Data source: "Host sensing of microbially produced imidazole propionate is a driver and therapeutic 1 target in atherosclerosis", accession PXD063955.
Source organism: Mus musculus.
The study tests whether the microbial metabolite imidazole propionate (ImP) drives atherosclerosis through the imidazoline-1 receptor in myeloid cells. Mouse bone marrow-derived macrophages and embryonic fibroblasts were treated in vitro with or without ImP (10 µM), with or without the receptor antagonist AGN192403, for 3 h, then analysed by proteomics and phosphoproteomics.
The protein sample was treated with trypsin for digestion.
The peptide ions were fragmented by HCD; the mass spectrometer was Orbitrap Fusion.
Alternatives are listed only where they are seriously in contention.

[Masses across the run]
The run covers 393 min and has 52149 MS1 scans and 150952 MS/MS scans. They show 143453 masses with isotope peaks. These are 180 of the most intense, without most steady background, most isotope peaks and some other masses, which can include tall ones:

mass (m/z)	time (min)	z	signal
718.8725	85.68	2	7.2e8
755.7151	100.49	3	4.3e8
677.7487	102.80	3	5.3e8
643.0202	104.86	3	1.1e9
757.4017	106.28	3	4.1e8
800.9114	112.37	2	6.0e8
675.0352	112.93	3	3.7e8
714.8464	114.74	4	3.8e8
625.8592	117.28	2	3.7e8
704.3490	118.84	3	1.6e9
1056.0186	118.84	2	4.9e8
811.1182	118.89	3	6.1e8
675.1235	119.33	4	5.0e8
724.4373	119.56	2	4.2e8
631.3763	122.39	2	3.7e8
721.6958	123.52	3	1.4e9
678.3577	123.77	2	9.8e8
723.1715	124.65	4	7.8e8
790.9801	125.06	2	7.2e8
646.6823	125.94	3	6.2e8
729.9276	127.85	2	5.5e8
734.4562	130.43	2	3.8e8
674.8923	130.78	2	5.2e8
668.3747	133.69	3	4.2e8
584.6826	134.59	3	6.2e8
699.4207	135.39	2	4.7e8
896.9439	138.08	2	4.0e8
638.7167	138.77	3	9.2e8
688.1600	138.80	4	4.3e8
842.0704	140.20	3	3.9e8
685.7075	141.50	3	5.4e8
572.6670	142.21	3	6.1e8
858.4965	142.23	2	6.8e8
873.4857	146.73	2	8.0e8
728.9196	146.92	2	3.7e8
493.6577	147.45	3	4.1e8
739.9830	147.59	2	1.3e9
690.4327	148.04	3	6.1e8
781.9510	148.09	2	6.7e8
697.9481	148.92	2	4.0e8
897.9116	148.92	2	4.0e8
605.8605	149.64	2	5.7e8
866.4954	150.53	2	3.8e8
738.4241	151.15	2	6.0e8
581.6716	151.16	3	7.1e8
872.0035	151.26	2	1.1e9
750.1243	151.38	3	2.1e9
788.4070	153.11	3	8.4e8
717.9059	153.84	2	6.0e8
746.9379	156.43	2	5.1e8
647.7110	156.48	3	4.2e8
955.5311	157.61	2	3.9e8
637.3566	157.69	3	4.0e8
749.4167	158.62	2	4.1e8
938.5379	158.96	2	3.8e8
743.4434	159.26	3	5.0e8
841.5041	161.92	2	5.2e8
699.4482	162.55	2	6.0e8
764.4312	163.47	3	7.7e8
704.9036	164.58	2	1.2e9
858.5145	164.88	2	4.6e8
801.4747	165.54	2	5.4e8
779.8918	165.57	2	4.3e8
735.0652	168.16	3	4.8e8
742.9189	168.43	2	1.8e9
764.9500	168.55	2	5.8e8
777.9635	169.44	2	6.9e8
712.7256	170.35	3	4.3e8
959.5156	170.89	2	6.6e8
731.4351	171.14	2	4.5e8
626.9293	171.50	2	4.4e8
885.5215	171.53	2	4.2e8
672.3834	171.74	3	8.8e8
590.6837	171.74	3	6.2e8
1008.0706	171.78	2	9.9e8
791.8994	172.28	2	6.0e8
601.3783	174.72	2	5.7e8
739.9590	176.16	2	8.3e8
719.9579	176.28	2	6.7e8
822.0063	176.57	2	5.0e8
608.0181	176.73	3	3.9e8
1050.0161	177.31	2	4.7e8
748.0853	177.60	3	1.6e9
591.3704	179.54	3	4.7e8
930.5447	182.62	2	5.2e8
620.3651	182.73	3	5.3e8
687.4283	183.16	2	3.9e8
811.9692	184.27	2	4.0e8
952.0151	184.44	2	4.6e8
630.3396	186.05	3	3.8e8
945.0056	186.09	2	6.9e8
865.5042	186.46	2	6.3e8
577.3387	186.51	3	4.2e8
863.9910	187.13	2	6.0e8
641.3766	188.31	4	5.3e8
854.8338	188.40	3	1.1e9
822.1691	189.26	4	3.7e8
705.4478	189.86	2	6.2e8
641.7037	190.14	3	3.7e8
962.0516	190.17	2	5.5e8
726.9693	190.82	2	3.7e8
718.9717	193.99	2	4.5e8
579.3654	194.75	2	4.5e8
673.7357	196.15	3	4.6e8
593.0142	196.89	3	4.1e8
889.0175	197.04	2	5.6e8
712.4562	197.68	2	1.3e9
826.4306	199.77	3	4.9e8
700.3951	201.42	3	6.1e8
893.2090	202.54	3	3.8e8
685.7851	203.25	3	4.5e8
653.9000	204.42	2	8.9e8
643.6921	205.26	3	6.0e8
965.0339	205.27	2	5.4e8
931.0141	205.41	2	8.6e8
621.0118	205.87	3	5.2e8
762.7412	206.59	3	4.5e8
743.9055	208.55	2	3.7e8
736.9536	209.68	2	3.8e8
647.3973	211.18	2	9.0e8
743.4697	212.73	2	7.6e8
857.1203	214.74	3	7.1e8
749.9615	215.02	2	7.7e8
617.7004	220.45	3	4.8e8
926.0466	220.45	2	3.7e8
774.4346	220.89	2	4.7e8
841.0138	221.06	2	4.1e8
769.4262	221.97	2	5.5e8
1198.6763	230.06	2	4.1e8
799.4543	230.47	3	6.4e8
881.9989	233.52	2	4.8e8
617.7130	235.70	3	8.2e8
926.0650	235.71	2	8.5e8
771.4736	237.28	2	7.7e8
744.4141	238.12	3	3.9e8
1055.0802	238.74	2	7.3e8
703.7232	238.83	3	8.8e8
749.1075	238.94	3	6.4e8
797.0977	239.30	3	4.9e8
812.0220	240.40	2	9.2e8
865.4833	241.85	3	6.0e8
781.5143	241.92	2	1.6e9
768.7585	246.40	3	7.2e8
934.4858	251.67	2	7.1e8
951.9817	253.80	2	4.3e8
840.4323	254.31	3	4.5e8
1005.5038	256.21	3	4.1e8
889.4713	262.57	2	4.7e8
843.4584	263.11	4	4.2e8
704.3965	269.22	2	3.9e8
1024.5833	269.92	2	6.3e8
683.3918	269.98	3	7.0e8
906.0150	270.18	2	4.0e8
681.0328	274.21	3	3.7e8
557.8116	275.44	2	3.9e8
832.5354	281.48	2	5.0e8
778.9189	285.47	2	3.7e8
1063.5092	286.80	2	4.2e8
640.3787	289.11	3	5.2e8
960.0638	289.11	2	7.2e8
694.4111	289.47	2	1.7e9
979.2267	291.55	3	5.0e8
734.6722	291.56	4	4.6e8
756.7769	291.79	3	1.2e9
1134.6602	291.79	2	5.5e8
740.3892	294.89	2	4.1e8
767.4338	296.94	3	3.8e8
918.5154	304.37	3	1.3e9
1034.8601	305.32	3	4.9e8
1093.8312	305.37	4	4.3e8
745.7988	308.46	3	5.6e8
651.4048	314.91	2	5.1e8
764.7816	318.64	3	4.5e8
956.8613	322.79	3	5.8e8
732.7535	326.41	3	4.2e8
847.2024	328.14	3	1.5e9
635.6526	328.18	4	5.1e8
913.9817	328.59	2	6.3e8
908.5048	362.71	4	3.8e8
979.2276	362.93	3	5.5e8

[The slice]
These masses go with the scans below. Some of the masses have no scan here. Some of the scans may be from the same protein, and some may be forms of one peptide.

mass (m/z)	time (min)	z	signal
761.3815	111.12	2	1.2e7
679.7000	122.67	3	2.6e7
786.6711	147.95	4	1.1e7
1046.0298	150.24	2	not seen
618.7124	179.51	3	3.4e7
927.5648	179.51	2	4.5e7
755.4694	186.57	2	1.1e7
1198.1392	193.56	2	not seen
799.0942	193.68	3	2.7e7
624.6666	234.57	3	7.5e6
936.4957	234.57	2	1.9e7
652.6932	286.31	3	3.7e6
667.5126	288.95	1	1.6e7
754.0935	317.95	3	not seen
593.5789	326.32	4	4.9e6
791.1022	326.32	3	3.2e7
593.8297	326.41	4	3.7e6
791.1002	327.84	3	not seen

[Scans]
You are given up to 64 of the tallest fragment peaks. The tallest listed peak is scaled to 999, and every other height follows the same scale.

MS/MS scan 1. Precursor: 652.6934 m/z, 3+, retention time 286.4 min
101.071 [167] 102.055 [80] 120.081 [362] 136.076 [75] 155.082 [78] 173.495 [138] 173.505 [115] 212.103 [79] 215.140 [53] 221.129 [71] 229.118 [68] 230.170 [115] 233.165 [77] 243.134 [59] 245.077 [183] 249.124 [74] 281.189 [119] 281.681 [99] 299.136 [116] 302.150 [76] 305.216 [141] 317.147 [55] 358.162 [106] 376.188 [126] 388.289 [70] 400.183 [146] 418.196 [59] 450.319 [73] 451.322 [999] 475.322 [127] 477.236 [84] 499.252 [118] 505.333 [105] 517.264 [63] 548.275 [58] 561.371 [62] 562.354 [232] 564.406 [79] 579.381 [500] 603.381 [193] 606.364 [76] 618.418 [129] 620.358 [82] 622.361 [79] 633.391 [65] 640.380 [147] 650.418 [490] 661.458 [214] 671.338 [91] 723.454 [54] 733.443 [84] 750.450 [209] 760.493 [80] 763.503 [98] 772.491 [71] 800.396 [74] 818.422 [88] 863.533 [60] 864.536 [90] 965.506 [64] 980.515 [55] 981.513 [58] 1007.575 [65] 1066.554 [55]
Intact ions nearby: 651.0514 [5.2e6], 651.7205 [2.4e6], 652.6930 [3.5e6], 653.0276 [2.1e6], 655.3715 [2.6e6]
Match: TSQTVATFLDELAQK[TMTpro]
Confidence in the match: high
Source protein: Thimet oligopeptidase (Thop1, Q8C1A5)
Peaks accounted for:
101.071 → imm(Q)
102.055 → imm(E)
120.081 → imm(F)
215.140 → internal EL-CO
221.129 → internal TF-CO
229.118 → internal LD
243.134 → internal EL
245.077 → internal DE
249.124 → internal TF
281.681 → y2-NH3++
299.136 → b3-H2O+
305.216 → cleaved tag
317.147 → b3+
358.162 → internal LDE
376.188 → internal FLD
400.183 → b4-H2O+
418.196 → b4+
451.322 → y1+
477.236 → internal TFLD
499.252 → b5-H2O+
517.264 → b5+
561.371 → y2-H2O+
562.354 → y2-NH3+
579.381 → y2+
633.391 → y3-NH3+
650.418 → y3+
671.338 → b7-H2O+
763.503 → y4+
1007.575 → y6+

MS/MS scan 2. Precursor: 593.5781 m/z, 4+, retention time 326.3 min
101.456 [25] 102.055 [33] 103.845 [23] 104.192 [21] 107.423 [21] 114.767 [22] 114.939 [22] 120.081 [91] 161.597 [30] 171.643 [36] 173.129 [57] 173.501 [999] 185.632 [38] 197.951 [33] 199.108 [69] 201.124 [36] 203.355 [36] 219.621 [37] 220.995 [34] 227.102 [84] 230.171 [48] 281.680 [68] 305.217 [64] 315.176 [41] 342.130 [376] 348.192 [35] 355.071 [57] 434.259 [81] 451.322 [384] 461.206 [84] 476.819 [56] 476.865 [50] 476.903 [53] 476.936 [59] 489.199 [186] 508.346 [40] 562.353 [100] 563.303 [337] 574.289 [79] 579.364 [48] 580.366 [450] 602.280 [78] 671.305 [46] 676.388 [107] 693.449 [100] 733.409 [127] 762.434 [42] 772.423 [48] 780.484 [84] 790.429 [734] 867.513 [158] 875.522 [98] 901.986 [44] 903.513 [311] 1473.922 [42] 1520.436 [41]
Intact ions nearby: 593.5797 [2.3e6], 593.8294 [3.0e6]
Match: [TMTpro]-EELGGLPEDFLSSLEK[TMTpro]
Confidence in the match: high
Source protein: Thimet oligopeptidase (Thop1, Q8C1A5)
Peaks accounted for:
102.055 → imm(E)
120.081 → imm(F)
173.129 → internal LS-CO
199.108 → internal PE-CO
201.124 → internal LS
227.102 → internal PE
281.680 → y2-H2O++
305.217 → cleaved tag
342.130 → internal PED
348.192 → internal FLS
434.259 → b1+
451.322 → y1+
489.199 → internal PEDF
562.353 → y2-H2O+
563.303 → b2+
580.366 → y2+
602.280 → internal PEDFL
676.388 → b3+
693.449 → y3+
733.409 → b4+
762.434 → a5+
772.423 → b5-H2O+
780.484 → y4+
790.429 → b5+
867.513 → y5+
875.522 → a6+
903.513 → b6+

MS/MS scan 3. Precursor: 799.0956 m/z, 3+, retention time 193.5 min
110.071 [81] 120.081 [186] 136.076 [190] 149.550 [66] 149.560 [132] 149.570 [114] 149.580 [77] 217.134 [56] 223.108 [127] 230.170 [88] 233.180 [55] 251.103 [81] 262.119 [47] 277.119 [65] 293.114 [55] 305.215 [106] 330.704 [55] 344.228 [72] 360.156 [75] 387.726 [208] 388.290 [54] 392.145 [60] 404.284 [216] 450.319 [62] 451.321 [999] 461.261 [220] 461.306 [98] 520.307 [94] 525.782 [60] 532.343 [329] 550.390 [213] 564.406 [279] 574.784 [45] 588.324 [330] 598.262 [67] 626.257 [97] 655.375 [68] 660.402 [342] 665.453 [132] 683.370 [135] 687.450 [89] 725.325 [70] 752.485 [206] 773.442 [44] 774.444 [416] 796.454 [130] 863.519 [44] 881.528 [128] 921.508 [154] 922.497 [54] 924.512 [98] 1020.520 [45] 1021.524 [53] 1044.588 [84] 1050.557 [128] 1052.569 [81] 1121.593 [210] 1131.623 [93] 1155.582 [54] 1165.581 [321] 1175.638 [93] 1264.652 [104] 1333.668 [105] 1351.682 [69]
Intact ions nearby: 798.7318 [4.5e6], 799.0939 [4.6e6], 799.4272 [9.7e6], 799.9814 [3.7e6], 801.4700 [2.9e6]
Match: [TMTpro]-VGAQNFEDVSYESTLK[TMTpro]
Confidence in the match: high
Source protein: Thimet oligopeptidase (Thop1, Q8C1A5)
Peaks accounted for:
120.081 → imm(F)
136.076 → imm(Y)
223.108 → internal SY-CO
251.103 → internal SY
262.119 → internal NF
277.119 → internal FE
293.114 → internal YE
305.215 → cleaved tag
392.145 → internal FED
404.284 → b1+
451.321 → y1+
461.306 → b2+
532.343 → b3+
564.406 → y2+
660.402 → b4+
665.453 → y3+
752.485 → y4+
774.444 → b5+
863.519 → y5-H2O+
881.528 → y5+
921.508 → b6+
1044.588 → y6+
1050.557 → b7+
1131.623 → y7+
1165.581 → b8+
1264.652 → b9+
1333.668 → b10-H2O+
1351.682 → b10+

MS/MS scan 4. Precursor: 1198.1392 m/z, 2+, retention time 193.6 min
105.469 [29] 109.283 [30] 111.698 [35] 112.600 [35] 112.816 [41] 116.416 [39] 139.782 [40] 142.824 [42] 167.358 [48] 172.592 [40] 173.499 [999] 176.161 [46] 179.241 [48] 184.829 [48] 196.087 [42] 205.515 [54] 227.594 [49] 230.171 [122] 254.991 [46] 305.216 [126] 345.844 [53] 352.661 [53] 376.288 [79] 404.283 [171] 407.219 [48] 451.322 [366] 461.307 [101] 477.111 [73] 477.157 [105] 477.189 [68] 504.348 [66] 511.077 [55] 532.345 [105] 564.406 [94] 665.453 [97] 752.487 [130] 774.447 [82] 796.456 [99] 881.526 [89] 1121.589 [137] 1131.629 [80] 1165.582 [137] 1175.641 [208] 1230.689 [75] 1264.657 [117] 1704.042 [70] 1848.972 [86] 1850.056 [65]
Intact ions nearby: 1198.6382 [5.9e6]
The same neutral mass as scan 3, at another charge and at about the same time. Shared peaks include that scan's b8+, b9+, y1+, y2+, y3+, y4+, y5+ and y7+.
Match: [TMTpro]-VGAQNFEDVSYESTLK[TMTpro]
Confidence in the match: high
Source protein: Thimet oligopeptidase (Thop1, Q8C1A5)
Peaks accounted for:
305.216 → cleaved tag
376.288 → a1+
404.283 → b1+
451.322 → y1+
461.307 → b2+
504.348 → a3+
532.345 → b3+
564.406 → y2+
665.453 → y3+
752.487 → y4+
774.447 → b5+
881.526 → y5+
1131.629 → y7+
1165.582 → b8+
1230.689 → y8+
1264.657 → b9+

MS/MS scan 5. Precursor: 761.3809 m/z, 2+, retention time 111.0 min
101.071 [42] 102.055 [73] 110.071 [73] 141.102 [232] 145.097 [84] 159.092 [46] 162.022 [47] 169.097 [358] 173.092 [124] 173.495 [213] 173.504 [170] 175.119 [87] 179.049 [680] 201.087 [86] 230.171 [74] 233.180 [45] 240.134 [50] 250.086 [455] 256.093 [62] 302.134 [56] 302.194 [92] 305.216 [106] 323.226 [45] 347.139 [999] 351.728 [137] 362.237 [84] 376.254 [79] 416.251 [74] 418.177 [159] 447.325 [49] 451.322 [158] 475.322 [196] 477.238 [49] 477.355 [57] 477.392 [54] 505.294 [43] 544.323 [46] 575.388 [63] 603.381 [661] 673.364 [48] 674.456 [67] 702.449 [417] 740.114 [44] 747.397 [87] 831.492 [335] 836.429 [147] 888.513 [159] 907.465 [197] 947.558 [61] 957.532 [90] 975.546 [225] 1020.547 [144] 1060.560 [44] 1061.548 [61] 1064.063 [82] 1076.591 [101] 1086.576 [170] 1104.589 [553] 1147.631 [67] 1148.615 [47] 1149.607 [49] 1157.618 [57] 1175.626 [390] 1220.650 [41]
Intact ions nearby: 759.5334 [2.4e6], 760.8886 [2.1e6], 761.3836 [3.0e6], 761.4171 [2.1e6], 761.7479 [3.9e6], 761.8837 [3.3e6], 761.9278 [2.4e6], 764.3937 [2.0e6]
Match: [TMTpro]-GLQVEGSEAPAC[Carbamidomethyl]
Confidence in the match: high
Source protein: Thimet oligopeptidase (Thop1, Q8C1A5)
Peaks accounted for:
101.071 → imm(Q)
102.055 → imm(E)
141.102 → internal AP-CO
169.097 → internal AP
173.092 → internal EA-CO
179.049 → y1+
201.087 → internal EA
240.134 → internal APA
250.086 → y2+
305.216 → cleaved tag
347.139 → y3+
362.237 → b1+
418.177 → y4+
447.325 → a2+
475.322 → b2+
575.388 → a3+
603.381 → b3+
674.456 → a4+
702.449 → b4+
831.492 → b5+
888.513 → b6+
957.532 → b7-H2O+
975.546 → b7+
1076.591 → a8+
1086.576 → b8-H2O+
1104.589 → b8+
1147.631 → a9+
1157.618 → b9-H2O+
1175.626 → b9+

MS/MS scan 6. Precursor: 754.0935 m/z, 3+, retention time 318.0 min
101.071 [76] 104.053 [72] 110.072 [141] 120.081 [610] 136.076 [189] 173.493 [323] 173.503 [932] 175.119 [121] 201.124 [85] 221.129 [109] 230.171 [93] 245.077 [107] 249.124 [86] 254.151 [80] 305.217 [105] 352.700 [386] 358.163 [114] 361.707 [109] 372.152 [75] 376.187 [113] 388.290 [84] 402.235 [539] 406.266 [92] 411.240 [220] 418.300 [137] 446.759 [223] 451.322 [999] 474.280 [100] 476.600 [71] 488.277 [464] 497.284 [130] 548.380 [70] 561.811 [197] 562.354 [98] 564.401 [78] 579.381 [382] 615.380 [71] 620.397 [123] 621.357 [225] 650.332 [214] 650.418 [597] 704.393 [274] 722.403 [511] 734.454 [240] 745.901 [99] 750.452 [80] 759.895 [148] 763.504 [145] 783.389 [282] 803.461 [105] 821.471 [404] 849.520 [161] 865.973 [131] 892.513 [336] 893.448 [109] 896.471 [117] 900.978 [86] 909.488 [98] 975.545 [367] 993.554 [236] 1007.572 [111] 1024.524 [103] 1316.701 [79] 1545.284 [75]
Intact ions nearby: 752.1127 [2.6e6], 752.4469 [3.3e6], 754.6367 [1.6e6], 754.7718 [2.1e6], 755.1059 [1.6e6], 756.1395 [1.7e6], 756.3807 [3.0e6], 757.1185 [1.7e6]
Compared with scan 1, this peptide measures about 304.20 Da heavier. The peaks in common include scan 1's y1+, y2+, y3+, y4+ and y6+. Moved by the same mass: scan 1's b3+ to 621.357, b4+ to 722.403, b5+ to 821.471.
Match: [TMTpro]-TSQTVATFLDELAQK[TMTpro]
Confidence in the match: high
Source protein: Thimet oligopeptidase (Thop1, Q8C1A5)
Peaks accounted for:
101.071 → imm(Q)
120.081 → imm(F)
201.124 → internal TV
221.129 → internal TF-CO
245.077 → internal DE
249.124 → internal TF
305.217 → cleaved tag
358.163 → internal LDE
376.187 → internal FLD
406.266 → b1+
451.322 → y1+
562.354 → y2-NH3+
579.381 → y2+
621.357 → b3+
650.418 → y3+
704.393 → b4-H2O+
722.403 → b4+
763.504 → y4+
803.461 → b5-H2O+
821.471 → b5+
892.513 → b6+
975.545 → b7-H2O+
993.554 → b7+
1007.572 → y6+

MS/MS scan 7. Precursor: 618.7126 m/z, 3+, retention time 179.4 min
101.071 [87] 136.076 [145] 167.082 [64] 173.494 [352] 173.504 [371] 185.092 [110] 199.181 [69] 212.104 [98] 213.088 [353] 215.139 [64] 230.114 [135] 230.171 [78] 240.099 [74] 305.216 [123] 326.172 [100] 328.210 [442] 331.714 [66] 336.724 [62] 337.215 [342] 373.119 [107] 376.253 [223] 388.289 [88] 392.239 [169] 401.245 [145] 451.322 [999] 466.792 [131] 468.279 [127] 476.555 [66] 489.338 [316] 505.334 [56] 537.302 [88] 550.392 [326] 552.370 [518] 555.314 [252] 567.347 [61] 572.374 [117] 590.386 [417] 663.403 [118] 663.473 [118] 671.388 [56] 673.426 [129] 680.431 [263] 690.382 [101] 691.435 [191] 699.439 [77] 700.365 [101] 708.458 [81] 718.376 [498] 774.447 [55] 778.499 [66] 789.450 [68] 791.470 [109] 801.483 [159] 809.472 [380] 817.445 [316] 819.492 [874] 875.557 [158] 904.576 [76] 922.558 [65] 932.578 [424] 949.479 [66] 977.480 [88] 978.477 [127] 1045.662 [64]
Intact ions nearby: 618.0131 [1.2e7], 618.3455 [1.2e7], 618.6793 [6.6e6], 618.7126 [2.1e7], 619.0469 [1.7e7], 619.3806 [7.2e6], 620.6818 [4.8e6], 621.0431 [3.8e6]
Match: [TMTpro]-ALTTQLIEQTK[TMTpro]
Confidence in the match: high
Source protein: Thimet oligopeptidase (Thop1, Q8C1A5)
Peaks accounted for:
101.071 → imm(Q)
212.104 → internal TQ-H2O
215.139 → internal LT
230.114 → internal TQ
305.216 → cleaved tag
331.714 → y3-H2O++
376.253 → b1+
451.322 → y1+
489.338 → b2+
552.370 → y2+
572.374 → b3-H2O+
590.386 → b3+
663.403 → y3-NH3+
673.426 → b4-H2O+
680.431 → y3+
691.435 → b4+
791.470 → y4-H2O+
801.483 → b5-H2O+
809.472 → y4+
819.492 → b5+
922.558 → y5+
932.578 → b6+
1045.662 → b7+
Further peaks fit a co-eluting peptide: [TMTpro]-YSYVC[Carbamidomethyl]PDLVK[TMTpro], charge 3, m/z 618.01; its peaks: y2+ 550.392, b2+ 555.314, y3+ 663.473, b3+ 718.376, y4+ 778.499, b4+ 817.445, y5+ 875.557, b5+ 977.480

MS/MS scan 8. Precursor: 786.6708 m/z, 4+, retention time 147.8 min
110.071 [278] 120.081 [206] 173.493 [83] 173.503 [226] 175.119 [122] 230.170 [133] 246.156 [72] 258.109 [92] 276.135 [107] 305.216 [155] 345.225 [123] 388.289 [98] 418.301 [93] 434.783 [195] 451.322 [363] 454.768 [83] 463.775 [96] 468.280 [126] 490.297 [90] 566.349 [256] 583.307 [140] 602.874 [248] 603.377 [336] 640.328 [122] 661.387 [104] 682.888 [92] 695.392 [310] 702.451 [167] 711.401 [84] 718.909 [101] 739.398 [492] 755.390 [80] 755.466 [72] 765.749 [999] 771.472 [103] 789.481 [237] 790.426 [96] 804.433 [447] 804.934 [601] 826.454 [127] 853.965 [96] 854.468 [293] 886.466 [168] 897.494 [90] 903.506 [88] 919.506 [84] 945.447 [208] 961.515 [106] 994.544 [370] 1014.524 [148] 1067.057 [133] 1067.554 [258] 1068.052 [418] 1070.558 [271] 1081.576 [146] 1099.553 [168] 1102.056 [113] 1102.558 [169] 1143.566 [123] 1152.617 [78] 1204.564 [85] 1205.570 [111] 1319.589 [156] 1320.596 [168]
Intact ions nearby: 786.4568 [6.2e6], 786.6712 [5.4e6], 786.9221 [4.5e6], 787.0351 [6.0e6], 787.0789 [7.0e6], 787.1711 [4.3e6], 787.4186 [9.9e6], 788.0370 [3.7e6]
Match: [TMTpro]-MK[TMTpro]PPAAC[Carbamidomethyl]AGDVVDAASPASTVNHLR
Confidence in the match: high
Source protein: Thimet oligopeptidase (Thop1, Q8C1A5)
Peaks accounted for:
110.071 → imm(H)
175.119 → y1+
258.109 → internal DAA
305.216 → cleaved tag
434.783 → b2++
602.874 → b6++
682.888 → b7++
804.433 → b10++
804.934 → b10++ 13C
826.454 → y7+
853.965 → b11++
897.494 → y8+
903.506 → b12++
994.544 → y9+
1067.057 → b16-NH3++
1067.554 → b16-NH3++ 13C
1068.052 → b16-NH3++ 13C2
1081.576 → y10+
1152.617 → y11+
Further peaks fit a co-eluting peptide: [TMTpro]-NALVSHLDGTTPVC[Carbamidomethyl]EDIGR, charge 3, m/z 786.74; its peaks: y3+ 345.225, b2+ 490.297, b3+ 603.377, b4+ 702.451, b5+ 789.481, y8+ 945.447, y11+ 1204.564, y12+ 1319.589

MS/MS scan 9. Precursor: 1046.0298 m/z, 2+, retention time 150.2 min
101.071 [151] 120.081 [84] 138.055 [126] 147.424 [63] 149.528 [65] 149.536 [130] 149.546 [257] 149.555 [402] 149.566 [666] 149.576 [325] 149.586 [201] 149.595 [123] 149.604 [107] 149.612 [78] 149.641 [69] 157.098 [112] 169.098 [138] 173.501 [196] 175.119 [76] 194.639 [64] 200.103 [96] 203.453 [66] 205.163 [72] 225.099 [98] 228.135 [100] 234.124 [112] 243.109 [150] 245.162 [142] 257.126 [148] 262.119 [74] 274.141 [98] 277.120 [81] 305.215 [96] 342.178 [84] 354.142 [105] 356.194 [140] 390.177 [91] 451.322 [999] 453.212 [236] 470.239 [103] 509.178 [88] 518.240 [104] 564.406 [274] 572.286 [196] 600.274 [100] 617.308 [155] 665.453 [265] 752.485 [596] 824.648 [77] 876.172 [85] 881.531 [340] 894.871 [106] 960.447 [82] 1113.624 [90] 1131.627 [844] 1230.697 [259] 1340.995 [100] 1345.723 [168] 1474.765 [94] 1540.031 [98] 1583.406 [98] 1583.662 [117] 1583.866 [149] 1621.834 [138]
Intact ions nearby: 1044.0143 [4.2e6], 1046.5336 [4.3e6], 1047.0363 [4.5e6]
Against scan 4, the neutral mass is about 304.22 Da lighter. The peaks in common include scan 4's y1+, y2+, y3+, y4+, y5+, y7+ and y8+. Shifted by that mass: scan 4's b5+ to 470.239, b9+ to 960.447.
Match: VGAQNFEDVSYESTLK[TMTpro]
Confidence in the match: high
Source protein: Thimet oligopeptidase (Thop1, Q8C1A5)
Peaks accounted for:
101.071 → imm(Q)
120.081 → imm(F)
157.098 → b2+
200.103 → internal AQ
228.135 → b3+
234.124 → internal NF-CO
243.109 → internal QN
257.126 → internal GAQ
262.119 → internal NF
277.120 → internal FE
305.215 → cleaved tag
356.194 → b4+
390.177 → internal QNF
451.322 → y1+
453.212 → b5-NH3+
470.239 → b5+
564.406 → y2+
600.274 → b6-NH3+
617.308 → b6+
665.453 → y3+
752.485 → y4+
881.531 → y5+
960.447 → b9+
1113.624 → y7-H2O+
1131.627 → y7+
1230.697 → y8+
1345.723 → y9+
1474.765 → y10+
1621.834 → y11+

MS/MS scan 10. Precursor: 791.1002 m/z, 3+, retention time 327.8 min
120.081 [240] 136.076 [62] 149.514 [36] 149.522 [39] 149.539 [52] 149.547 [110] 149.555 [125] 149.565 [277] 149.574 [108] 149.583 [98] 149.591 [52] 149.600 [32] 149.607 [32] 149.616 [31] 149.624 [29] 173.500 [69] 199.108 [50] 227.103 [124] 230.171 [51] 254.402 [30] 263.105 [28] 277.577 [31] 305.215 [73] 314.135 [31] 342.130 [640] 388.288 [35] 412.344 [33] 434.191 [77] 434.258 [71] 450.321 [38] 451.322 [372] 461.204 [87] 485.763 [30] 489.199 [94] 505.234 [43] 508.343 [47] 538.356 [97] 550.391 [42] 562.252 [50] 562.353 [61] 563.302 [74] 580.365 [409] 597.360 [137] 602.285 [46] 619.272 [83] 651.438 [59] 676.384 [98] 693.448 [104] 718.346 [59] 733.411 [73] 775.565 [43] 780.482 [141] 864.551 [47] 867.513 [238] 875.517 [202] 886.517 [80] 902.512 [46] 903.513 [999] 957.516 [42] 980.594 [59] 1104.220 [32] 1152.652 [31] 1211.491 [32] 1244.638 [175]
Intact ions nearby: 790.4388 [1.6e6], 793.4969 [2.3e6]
The same neutral mass as scan 2, at another charge, but 2 min later. Recurring here: that scan's b3+, b4+, b6+, y1+, y2+, y3+, y4+ and y5+.
Match: [TMTpro]-EELGGLPEDFLSSLEK[TMTpro]
Confidence in the match: high
Source protein: Thimet oligopeptidase (Thop1, Q8C1A5)
Peaks accounted for:
120.081 → imm(F)
199.108 → internal PE-CO
227.103 → internal PE
263.105 → internal DF
305.215 → cleaved tag
342.130 → internal PED
434.258 → b1+
451.322 → y1+
489.199 → internal PEDF
505.234 → internal EDFL
562.353 → y2-H2O+
563.302 → b2+
580.365 → y2+
602.285 → internal PEDFL
676.384 → b3+
693.448 → y3+
733.411 → b4+
780.482 → y4+
867.513 → y5+
875.517 → a6+
903.513 → b6+
980.594 → y6+
1244.638 → b9+

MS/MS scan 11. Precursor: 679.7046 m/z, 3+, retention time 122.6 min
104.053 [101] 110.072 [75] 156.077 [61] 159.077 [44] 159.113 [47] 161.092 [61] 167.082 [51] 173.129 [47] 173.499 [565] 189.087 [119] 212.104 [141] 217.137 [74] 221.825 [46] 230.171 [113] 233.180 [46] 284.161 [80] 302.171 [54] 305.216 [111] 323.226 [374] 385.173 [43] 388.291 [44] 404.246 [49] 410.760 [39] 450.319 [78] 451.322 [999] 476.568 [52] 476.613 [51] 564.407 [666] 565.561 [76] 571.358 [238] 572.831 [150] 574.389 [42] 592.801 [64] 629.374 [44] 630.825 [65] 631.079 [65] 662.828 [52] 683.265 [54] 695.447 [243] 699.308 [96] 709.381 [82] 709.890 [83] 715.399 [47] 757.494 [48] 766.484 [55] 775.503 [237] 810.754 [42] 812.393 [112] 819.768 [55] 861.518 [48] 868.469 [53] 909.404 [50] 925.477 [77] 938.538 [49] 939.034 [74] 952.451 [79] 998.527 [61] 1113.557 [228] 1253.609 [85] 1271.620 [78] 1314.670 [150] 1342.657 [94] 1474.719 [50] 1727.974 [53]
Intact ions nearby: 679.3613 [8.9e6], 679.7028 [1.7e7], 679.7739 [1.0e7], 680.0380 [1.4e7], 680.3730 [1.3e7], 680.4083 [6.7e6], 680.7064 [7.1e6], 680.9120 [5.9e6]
Match: TSILRPGGSEDASAMLK[TMTpro]
Confidence in the match: high
Source protein: Thimet oligopeptidase (Thop1, Q8C1A5)
Peaks accounted for:
104.053 → imm(M)
159.077 → internal AS
161.092 → a2+
189.087 → b2+
212.104 → internal PGG
284.161 → b3-H2O+
302.171 → b3+
305.216 → cleaved tag
451.322 → y1+
564.407 → y2+
571.358 → b5+
592.801 → b12++
662.828 → b14-H2O++
695.447 → y3+
766.484 → y4+
868.469 → y14++
998.527 → b10+
1113.557 → b11+
1253.609 → b13-H2O+
1271.620 → b13+
1314.670 → a14+
1342.657 → b14+

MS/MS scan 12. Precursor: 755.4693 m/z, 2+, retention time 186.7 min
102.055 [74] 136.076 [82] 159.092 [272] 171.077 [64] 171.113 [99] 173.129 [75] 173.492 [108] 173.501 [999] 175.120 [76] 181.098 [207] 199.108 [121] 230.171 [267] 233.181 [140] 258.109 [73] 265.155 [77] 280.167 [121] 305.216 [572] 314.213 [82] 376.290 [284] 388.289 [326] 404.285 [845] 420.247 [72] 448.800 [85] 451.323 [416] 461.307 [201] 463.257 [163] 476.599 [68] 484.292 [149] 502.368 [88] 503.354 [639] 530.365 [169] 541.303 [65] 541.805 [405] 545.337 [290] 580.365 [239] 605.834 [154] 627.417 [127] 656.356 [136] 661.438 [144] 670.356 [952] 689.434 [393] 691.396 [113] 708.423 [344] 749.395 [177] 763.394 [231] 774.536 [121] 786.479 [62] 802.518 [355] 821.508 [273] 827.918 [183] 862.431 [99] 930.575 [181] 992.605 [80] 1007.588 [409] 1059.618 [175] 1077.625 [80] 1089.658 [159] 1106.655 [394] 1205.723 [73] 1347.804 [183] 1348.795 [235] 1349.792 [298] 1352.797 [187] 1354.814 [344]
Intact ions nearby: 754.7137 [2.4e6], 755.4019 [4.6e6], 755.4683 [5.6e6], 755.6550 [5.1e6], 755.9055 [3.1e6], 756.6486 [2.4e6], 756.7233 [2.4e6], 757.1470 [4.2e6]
Match: [TMTpro]-VVWLQEK[TMTpro]
Confidence in the match: high
Source protein: Thimet oligopeptidase (Thop1, Q8C1A5)
Peaks accounted for:
102.055 → imm(E)
159.092 → imm(W)
305.216 → cleaved tag
376.290 → a1+
404.285 → b1+
451.323 → y1+
503.354 → b2+
580.365 → y2+
661.438 → a3+
689.434 → b3+
691.396 → y3-NH3+
708.423 → y3+
802.518 → b4+
821.508 → y4+
930.575 → b5+
1007.588 → y5+
1059.618 → b6+
1106.655 → y6+

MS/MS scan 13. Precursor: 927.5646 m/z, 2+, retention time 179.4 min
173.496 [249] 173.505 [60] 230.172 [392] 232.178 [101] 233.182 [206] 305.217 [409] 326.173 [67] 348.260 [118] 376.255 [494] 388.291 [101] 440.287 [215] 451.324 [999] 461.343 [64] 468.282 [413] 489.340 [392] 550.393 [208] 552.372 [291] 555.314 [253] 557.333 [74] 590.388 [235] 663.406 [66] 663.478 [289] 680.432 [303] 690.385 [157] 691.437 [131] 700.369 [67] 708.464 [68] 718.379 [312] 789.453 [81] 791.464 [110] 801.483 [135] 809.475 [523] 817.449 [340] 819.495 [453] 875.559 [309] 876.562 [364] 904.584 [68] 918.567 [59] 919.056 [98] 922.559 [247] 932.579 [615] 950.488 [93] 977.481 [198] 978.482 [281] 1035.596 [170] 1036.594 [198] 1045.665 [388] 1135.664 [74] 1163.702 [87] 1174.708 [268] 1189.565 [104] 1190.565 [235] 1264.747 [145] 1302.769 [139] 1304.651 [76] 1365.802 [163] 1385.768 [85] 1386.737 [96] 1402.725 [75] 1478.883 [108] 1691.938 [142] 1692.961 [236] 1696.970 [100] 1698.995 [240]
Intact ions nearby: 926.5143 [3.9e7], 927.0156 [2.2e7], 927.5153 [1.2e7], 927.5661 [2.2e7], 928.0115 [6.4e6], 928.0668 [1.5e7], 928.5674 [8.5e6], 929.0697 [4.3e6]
Same neutral mass as scan 7, at another charge and at about the same time. Recurring here: that scan's b5+, b6+, b7+, y1+, y2+, y3+, y4+ and y5+.
Match: [TMTpro]-ALTTQLIEQTK[TMTpro]
Confidence in the match: high
Source protein: Thimet oligopeptidase (Thop1, Q8C1A5)
Peaks accounted for:
305.217 → cleaved tag
348.260 → a1+
376.255 → b1+
451.324 → y1+
461.343 → a2+
489.340 → b2+
552.372 → y2+
590.388 → b3+
663.406 → y3-NH3+
680.432 → y3+
691.437 → b4+
791.464 → y4-H2O+
801.483 → b5-H2O+
809.475 → y4+
819.495 → b5+
904.584 → a6+
918.567 → precursor-H2O++
919.056 → precursor-NH3++
922.559 → y5+
932.579 → b6+
1045.665 → b7+
1163.702 → y7+
1174.708 → b8+
1264.747 → y8+
1302.769 → b9+
1365.802 → y9+
1478.883 → y10+
Further peaks fit a co-eluting peptide: [TMTpro]-YSYVC[Carbamidomethyl]PDLVK[TMTpro], charge 2, m/z 926.51; its peaks: y2+ 550.393, b2+ 555.314, y3+ 663.478, b3+ 718.379, b4+ 817.449, y5+ 875.559, b5+ 977.481, y6+ 1035.596, b7+ 1189.565

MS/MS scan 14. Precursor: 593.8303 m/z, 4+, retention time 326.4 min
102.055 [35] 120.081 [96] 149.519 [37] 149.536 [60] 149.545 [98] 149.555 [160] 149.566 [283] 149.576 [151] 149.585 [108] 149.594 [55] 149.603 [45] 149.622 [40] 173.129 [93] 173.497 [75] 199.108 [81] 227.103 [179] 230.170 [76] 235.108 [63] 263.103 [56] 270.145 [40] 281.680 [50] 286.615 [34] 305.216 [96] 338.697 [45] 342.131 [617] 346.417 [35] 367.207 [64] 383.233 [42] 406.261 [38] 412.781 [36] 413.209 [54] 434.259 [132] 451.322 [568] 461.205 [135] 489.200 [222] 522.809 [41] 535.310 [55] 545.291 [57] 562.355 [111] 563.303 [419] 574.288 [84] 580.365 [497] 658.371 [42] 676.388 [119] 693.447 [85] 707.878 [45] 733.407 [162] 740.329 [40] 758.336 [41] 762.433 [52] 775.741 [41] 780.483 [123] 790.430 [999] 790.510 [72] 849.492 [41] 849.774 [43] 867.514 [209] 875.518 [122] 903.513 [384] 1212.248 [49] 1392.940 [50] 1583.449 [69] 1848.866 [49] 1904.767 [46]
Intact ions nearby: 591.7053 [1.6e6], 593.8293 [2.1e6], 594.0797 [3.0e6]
Match: [TMTpro]-EELGGLPEDFLSSLEK[TMTpro] isolated at M+1
Confidence in the match: high
Source protein: Thimet oligopeptidase (Thop1, Q8C1A5)
Peaks accounted for:
102.055 → imm(E)
120.081 → imm(F)
199.108 → internal PE-CO
227.103 → internal PE
235.108 → internal DF-CO
263.103 → internal DF
281.680 → y2-H2O++
305.216 → cleaved tag
342.131 → internal PED
406.261 → a1+
434.259 → b1+
451.322 → y1+
489.200 → internal PEDF
535.310 → a2+
545.291 → b2-H2O+
562.355 → y2-H2O+
563.303 → b2+
580.365 → y2+
658.371 → b3-H2O+
676.388 → b3+
693.447 → y3+
733.407 → b4+
762.433 → a5+
780.483 → y4+
790.430 → b5+
867.514 → y5+
875.518 → a6+
903.513 → b6+

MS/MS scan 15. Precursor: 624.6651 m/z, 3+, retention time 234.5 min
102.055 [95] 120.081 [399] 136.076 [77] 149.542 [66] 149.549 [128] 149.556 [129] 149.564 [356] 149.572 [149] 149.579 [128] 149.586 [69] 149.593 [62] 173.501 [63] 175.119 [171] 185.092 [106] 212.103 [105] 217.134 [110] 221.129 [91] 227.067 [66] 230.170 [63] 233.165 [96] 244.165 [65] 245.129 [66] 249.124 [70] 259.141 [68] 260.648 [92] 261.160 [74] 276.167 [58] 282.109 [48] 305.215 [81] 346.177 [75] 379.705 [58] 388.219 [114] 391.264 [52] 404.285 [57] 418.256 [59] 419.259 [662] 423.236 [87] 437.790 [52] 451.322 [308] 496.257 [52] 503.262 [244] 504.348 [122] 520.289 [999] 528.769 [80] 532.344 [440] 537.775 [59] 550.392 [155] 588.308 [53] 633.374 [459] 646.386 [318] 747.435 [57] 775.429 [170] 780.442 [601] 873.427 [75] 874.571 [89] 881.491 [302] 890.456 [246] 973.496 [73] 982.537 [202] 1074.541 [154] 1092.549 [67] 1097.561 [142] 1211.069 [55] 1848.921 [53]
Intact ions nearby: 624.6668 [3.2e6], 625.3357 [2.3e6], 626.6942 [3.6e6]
Match: [TMTpro]-NLNEDTTFLPFTR
Confidence in the match: high
Source protein: Thimet oligopeptidase (Thop1, Q8C1A5)
Peaks accounted for:
102.055 → imm(E)
120.081 → imm(F)
175.119 → y1+
217.134 → internal PF-CO
221.129 → internal TF-CO
233.165 → internal FL-CO
245.129 → internal PF
249.124 → internal TF
259.141 → y2-NH3+
260.648 → y4++
261.160 → internal FL
276.167 → y2+
305.215 → cleaved tag
346.177 → internal PFT
391.264 → a1+
419.259 → b1+
423.236 → y3+
503.262 → y4-NH3+
504.348 → a2+
520.289 → y4+
532.344 → b2+
633.374 → y5+
646.386 → b3+
747.435 → a4+
775.429 → b4+
780.442 → y6+
873.427 → b5-NH3+
881.491 → y7+
890.456 → b5+
973.496 → b6-H2O+
982.537 → y8+
1074.541 → b7-H2O+
1092.549 → b7+
1097.561 → y9+

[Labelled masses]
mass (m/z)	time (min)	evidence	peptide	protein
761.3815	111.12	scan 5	[TMTpro]-GLQVEGSEAPAC[Carbamidomethyl]	Thop1
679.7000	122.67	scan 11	TSILRPGGSEDASAMLK[TMTpro]	Thop1
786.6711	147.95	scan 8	[TMTpro]-MK[TMTpro]PPAAC[Carbamidomethyl]AGDVVDAASPASTVNHLR	Thop1
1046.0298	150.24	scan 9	VGAQNFEDVSYESTLK[TMTpro]	Thop1
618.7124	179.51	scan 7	[TMTpro]-ALTTQLIEQTK[TMTpro]	Thop1
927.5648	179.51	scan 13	[TMTpro]-ALTTQLIEQTK[TMTpro]	Thop1
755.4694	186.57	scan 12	[TMTpro]-VVWLQEK[TMTpro]	Thop1
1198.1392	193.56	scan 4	[TMTpro]-VGAQNFEDVSYESTLK[TMTpro]	Thop1
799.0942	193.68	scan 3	[TMTpro]-VGAQNFEDVSYESTLK[TMTpro]	Thop1
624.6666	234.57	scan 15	[TMTpro]-NLNEDTTFLPFTR	Thop1
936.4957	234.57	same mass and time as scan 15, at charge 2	[TMTpro]-NLNEDTTFLPFTR	Thop1
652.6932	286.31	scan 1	TSQTVATFLDELAQK[TMTpro]	Thop1
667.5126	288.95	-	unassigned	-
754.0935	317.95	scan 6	[TMTpro]-TSQTVATFLDELAQK[TMTpro]	Thop1
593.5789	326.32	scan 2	[TMTpro]-EELGGLPEDFLSSLEK[TMTpro]	Thop1
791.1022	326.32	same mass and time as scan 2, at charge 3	[TMTpro]-EELGGLPEDFLSSLEK[TMTpro]	Thop1
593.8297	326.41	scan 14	[TMTpro]-EELGGLPEDFLSSLEK[TMTpro] isolated at M+1	Thop1
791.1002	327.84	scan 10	[TMTpro]-EELGGLPEDFLSSLEK[TMTpro]	Thop1

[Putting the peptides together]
- Scans 1, 2, 3, 4, 5, 6, 7, 8, 9, 10, 11, 12, 13, 14 and 15: 9 peptides of Thimet oligopeptidase (Thop1, Q8C1A5). These scans cover residues 1-25, 35-45, 51-66, 122-128, 181-209, 287-301, 643-659 and 676-687 of its 687 residues.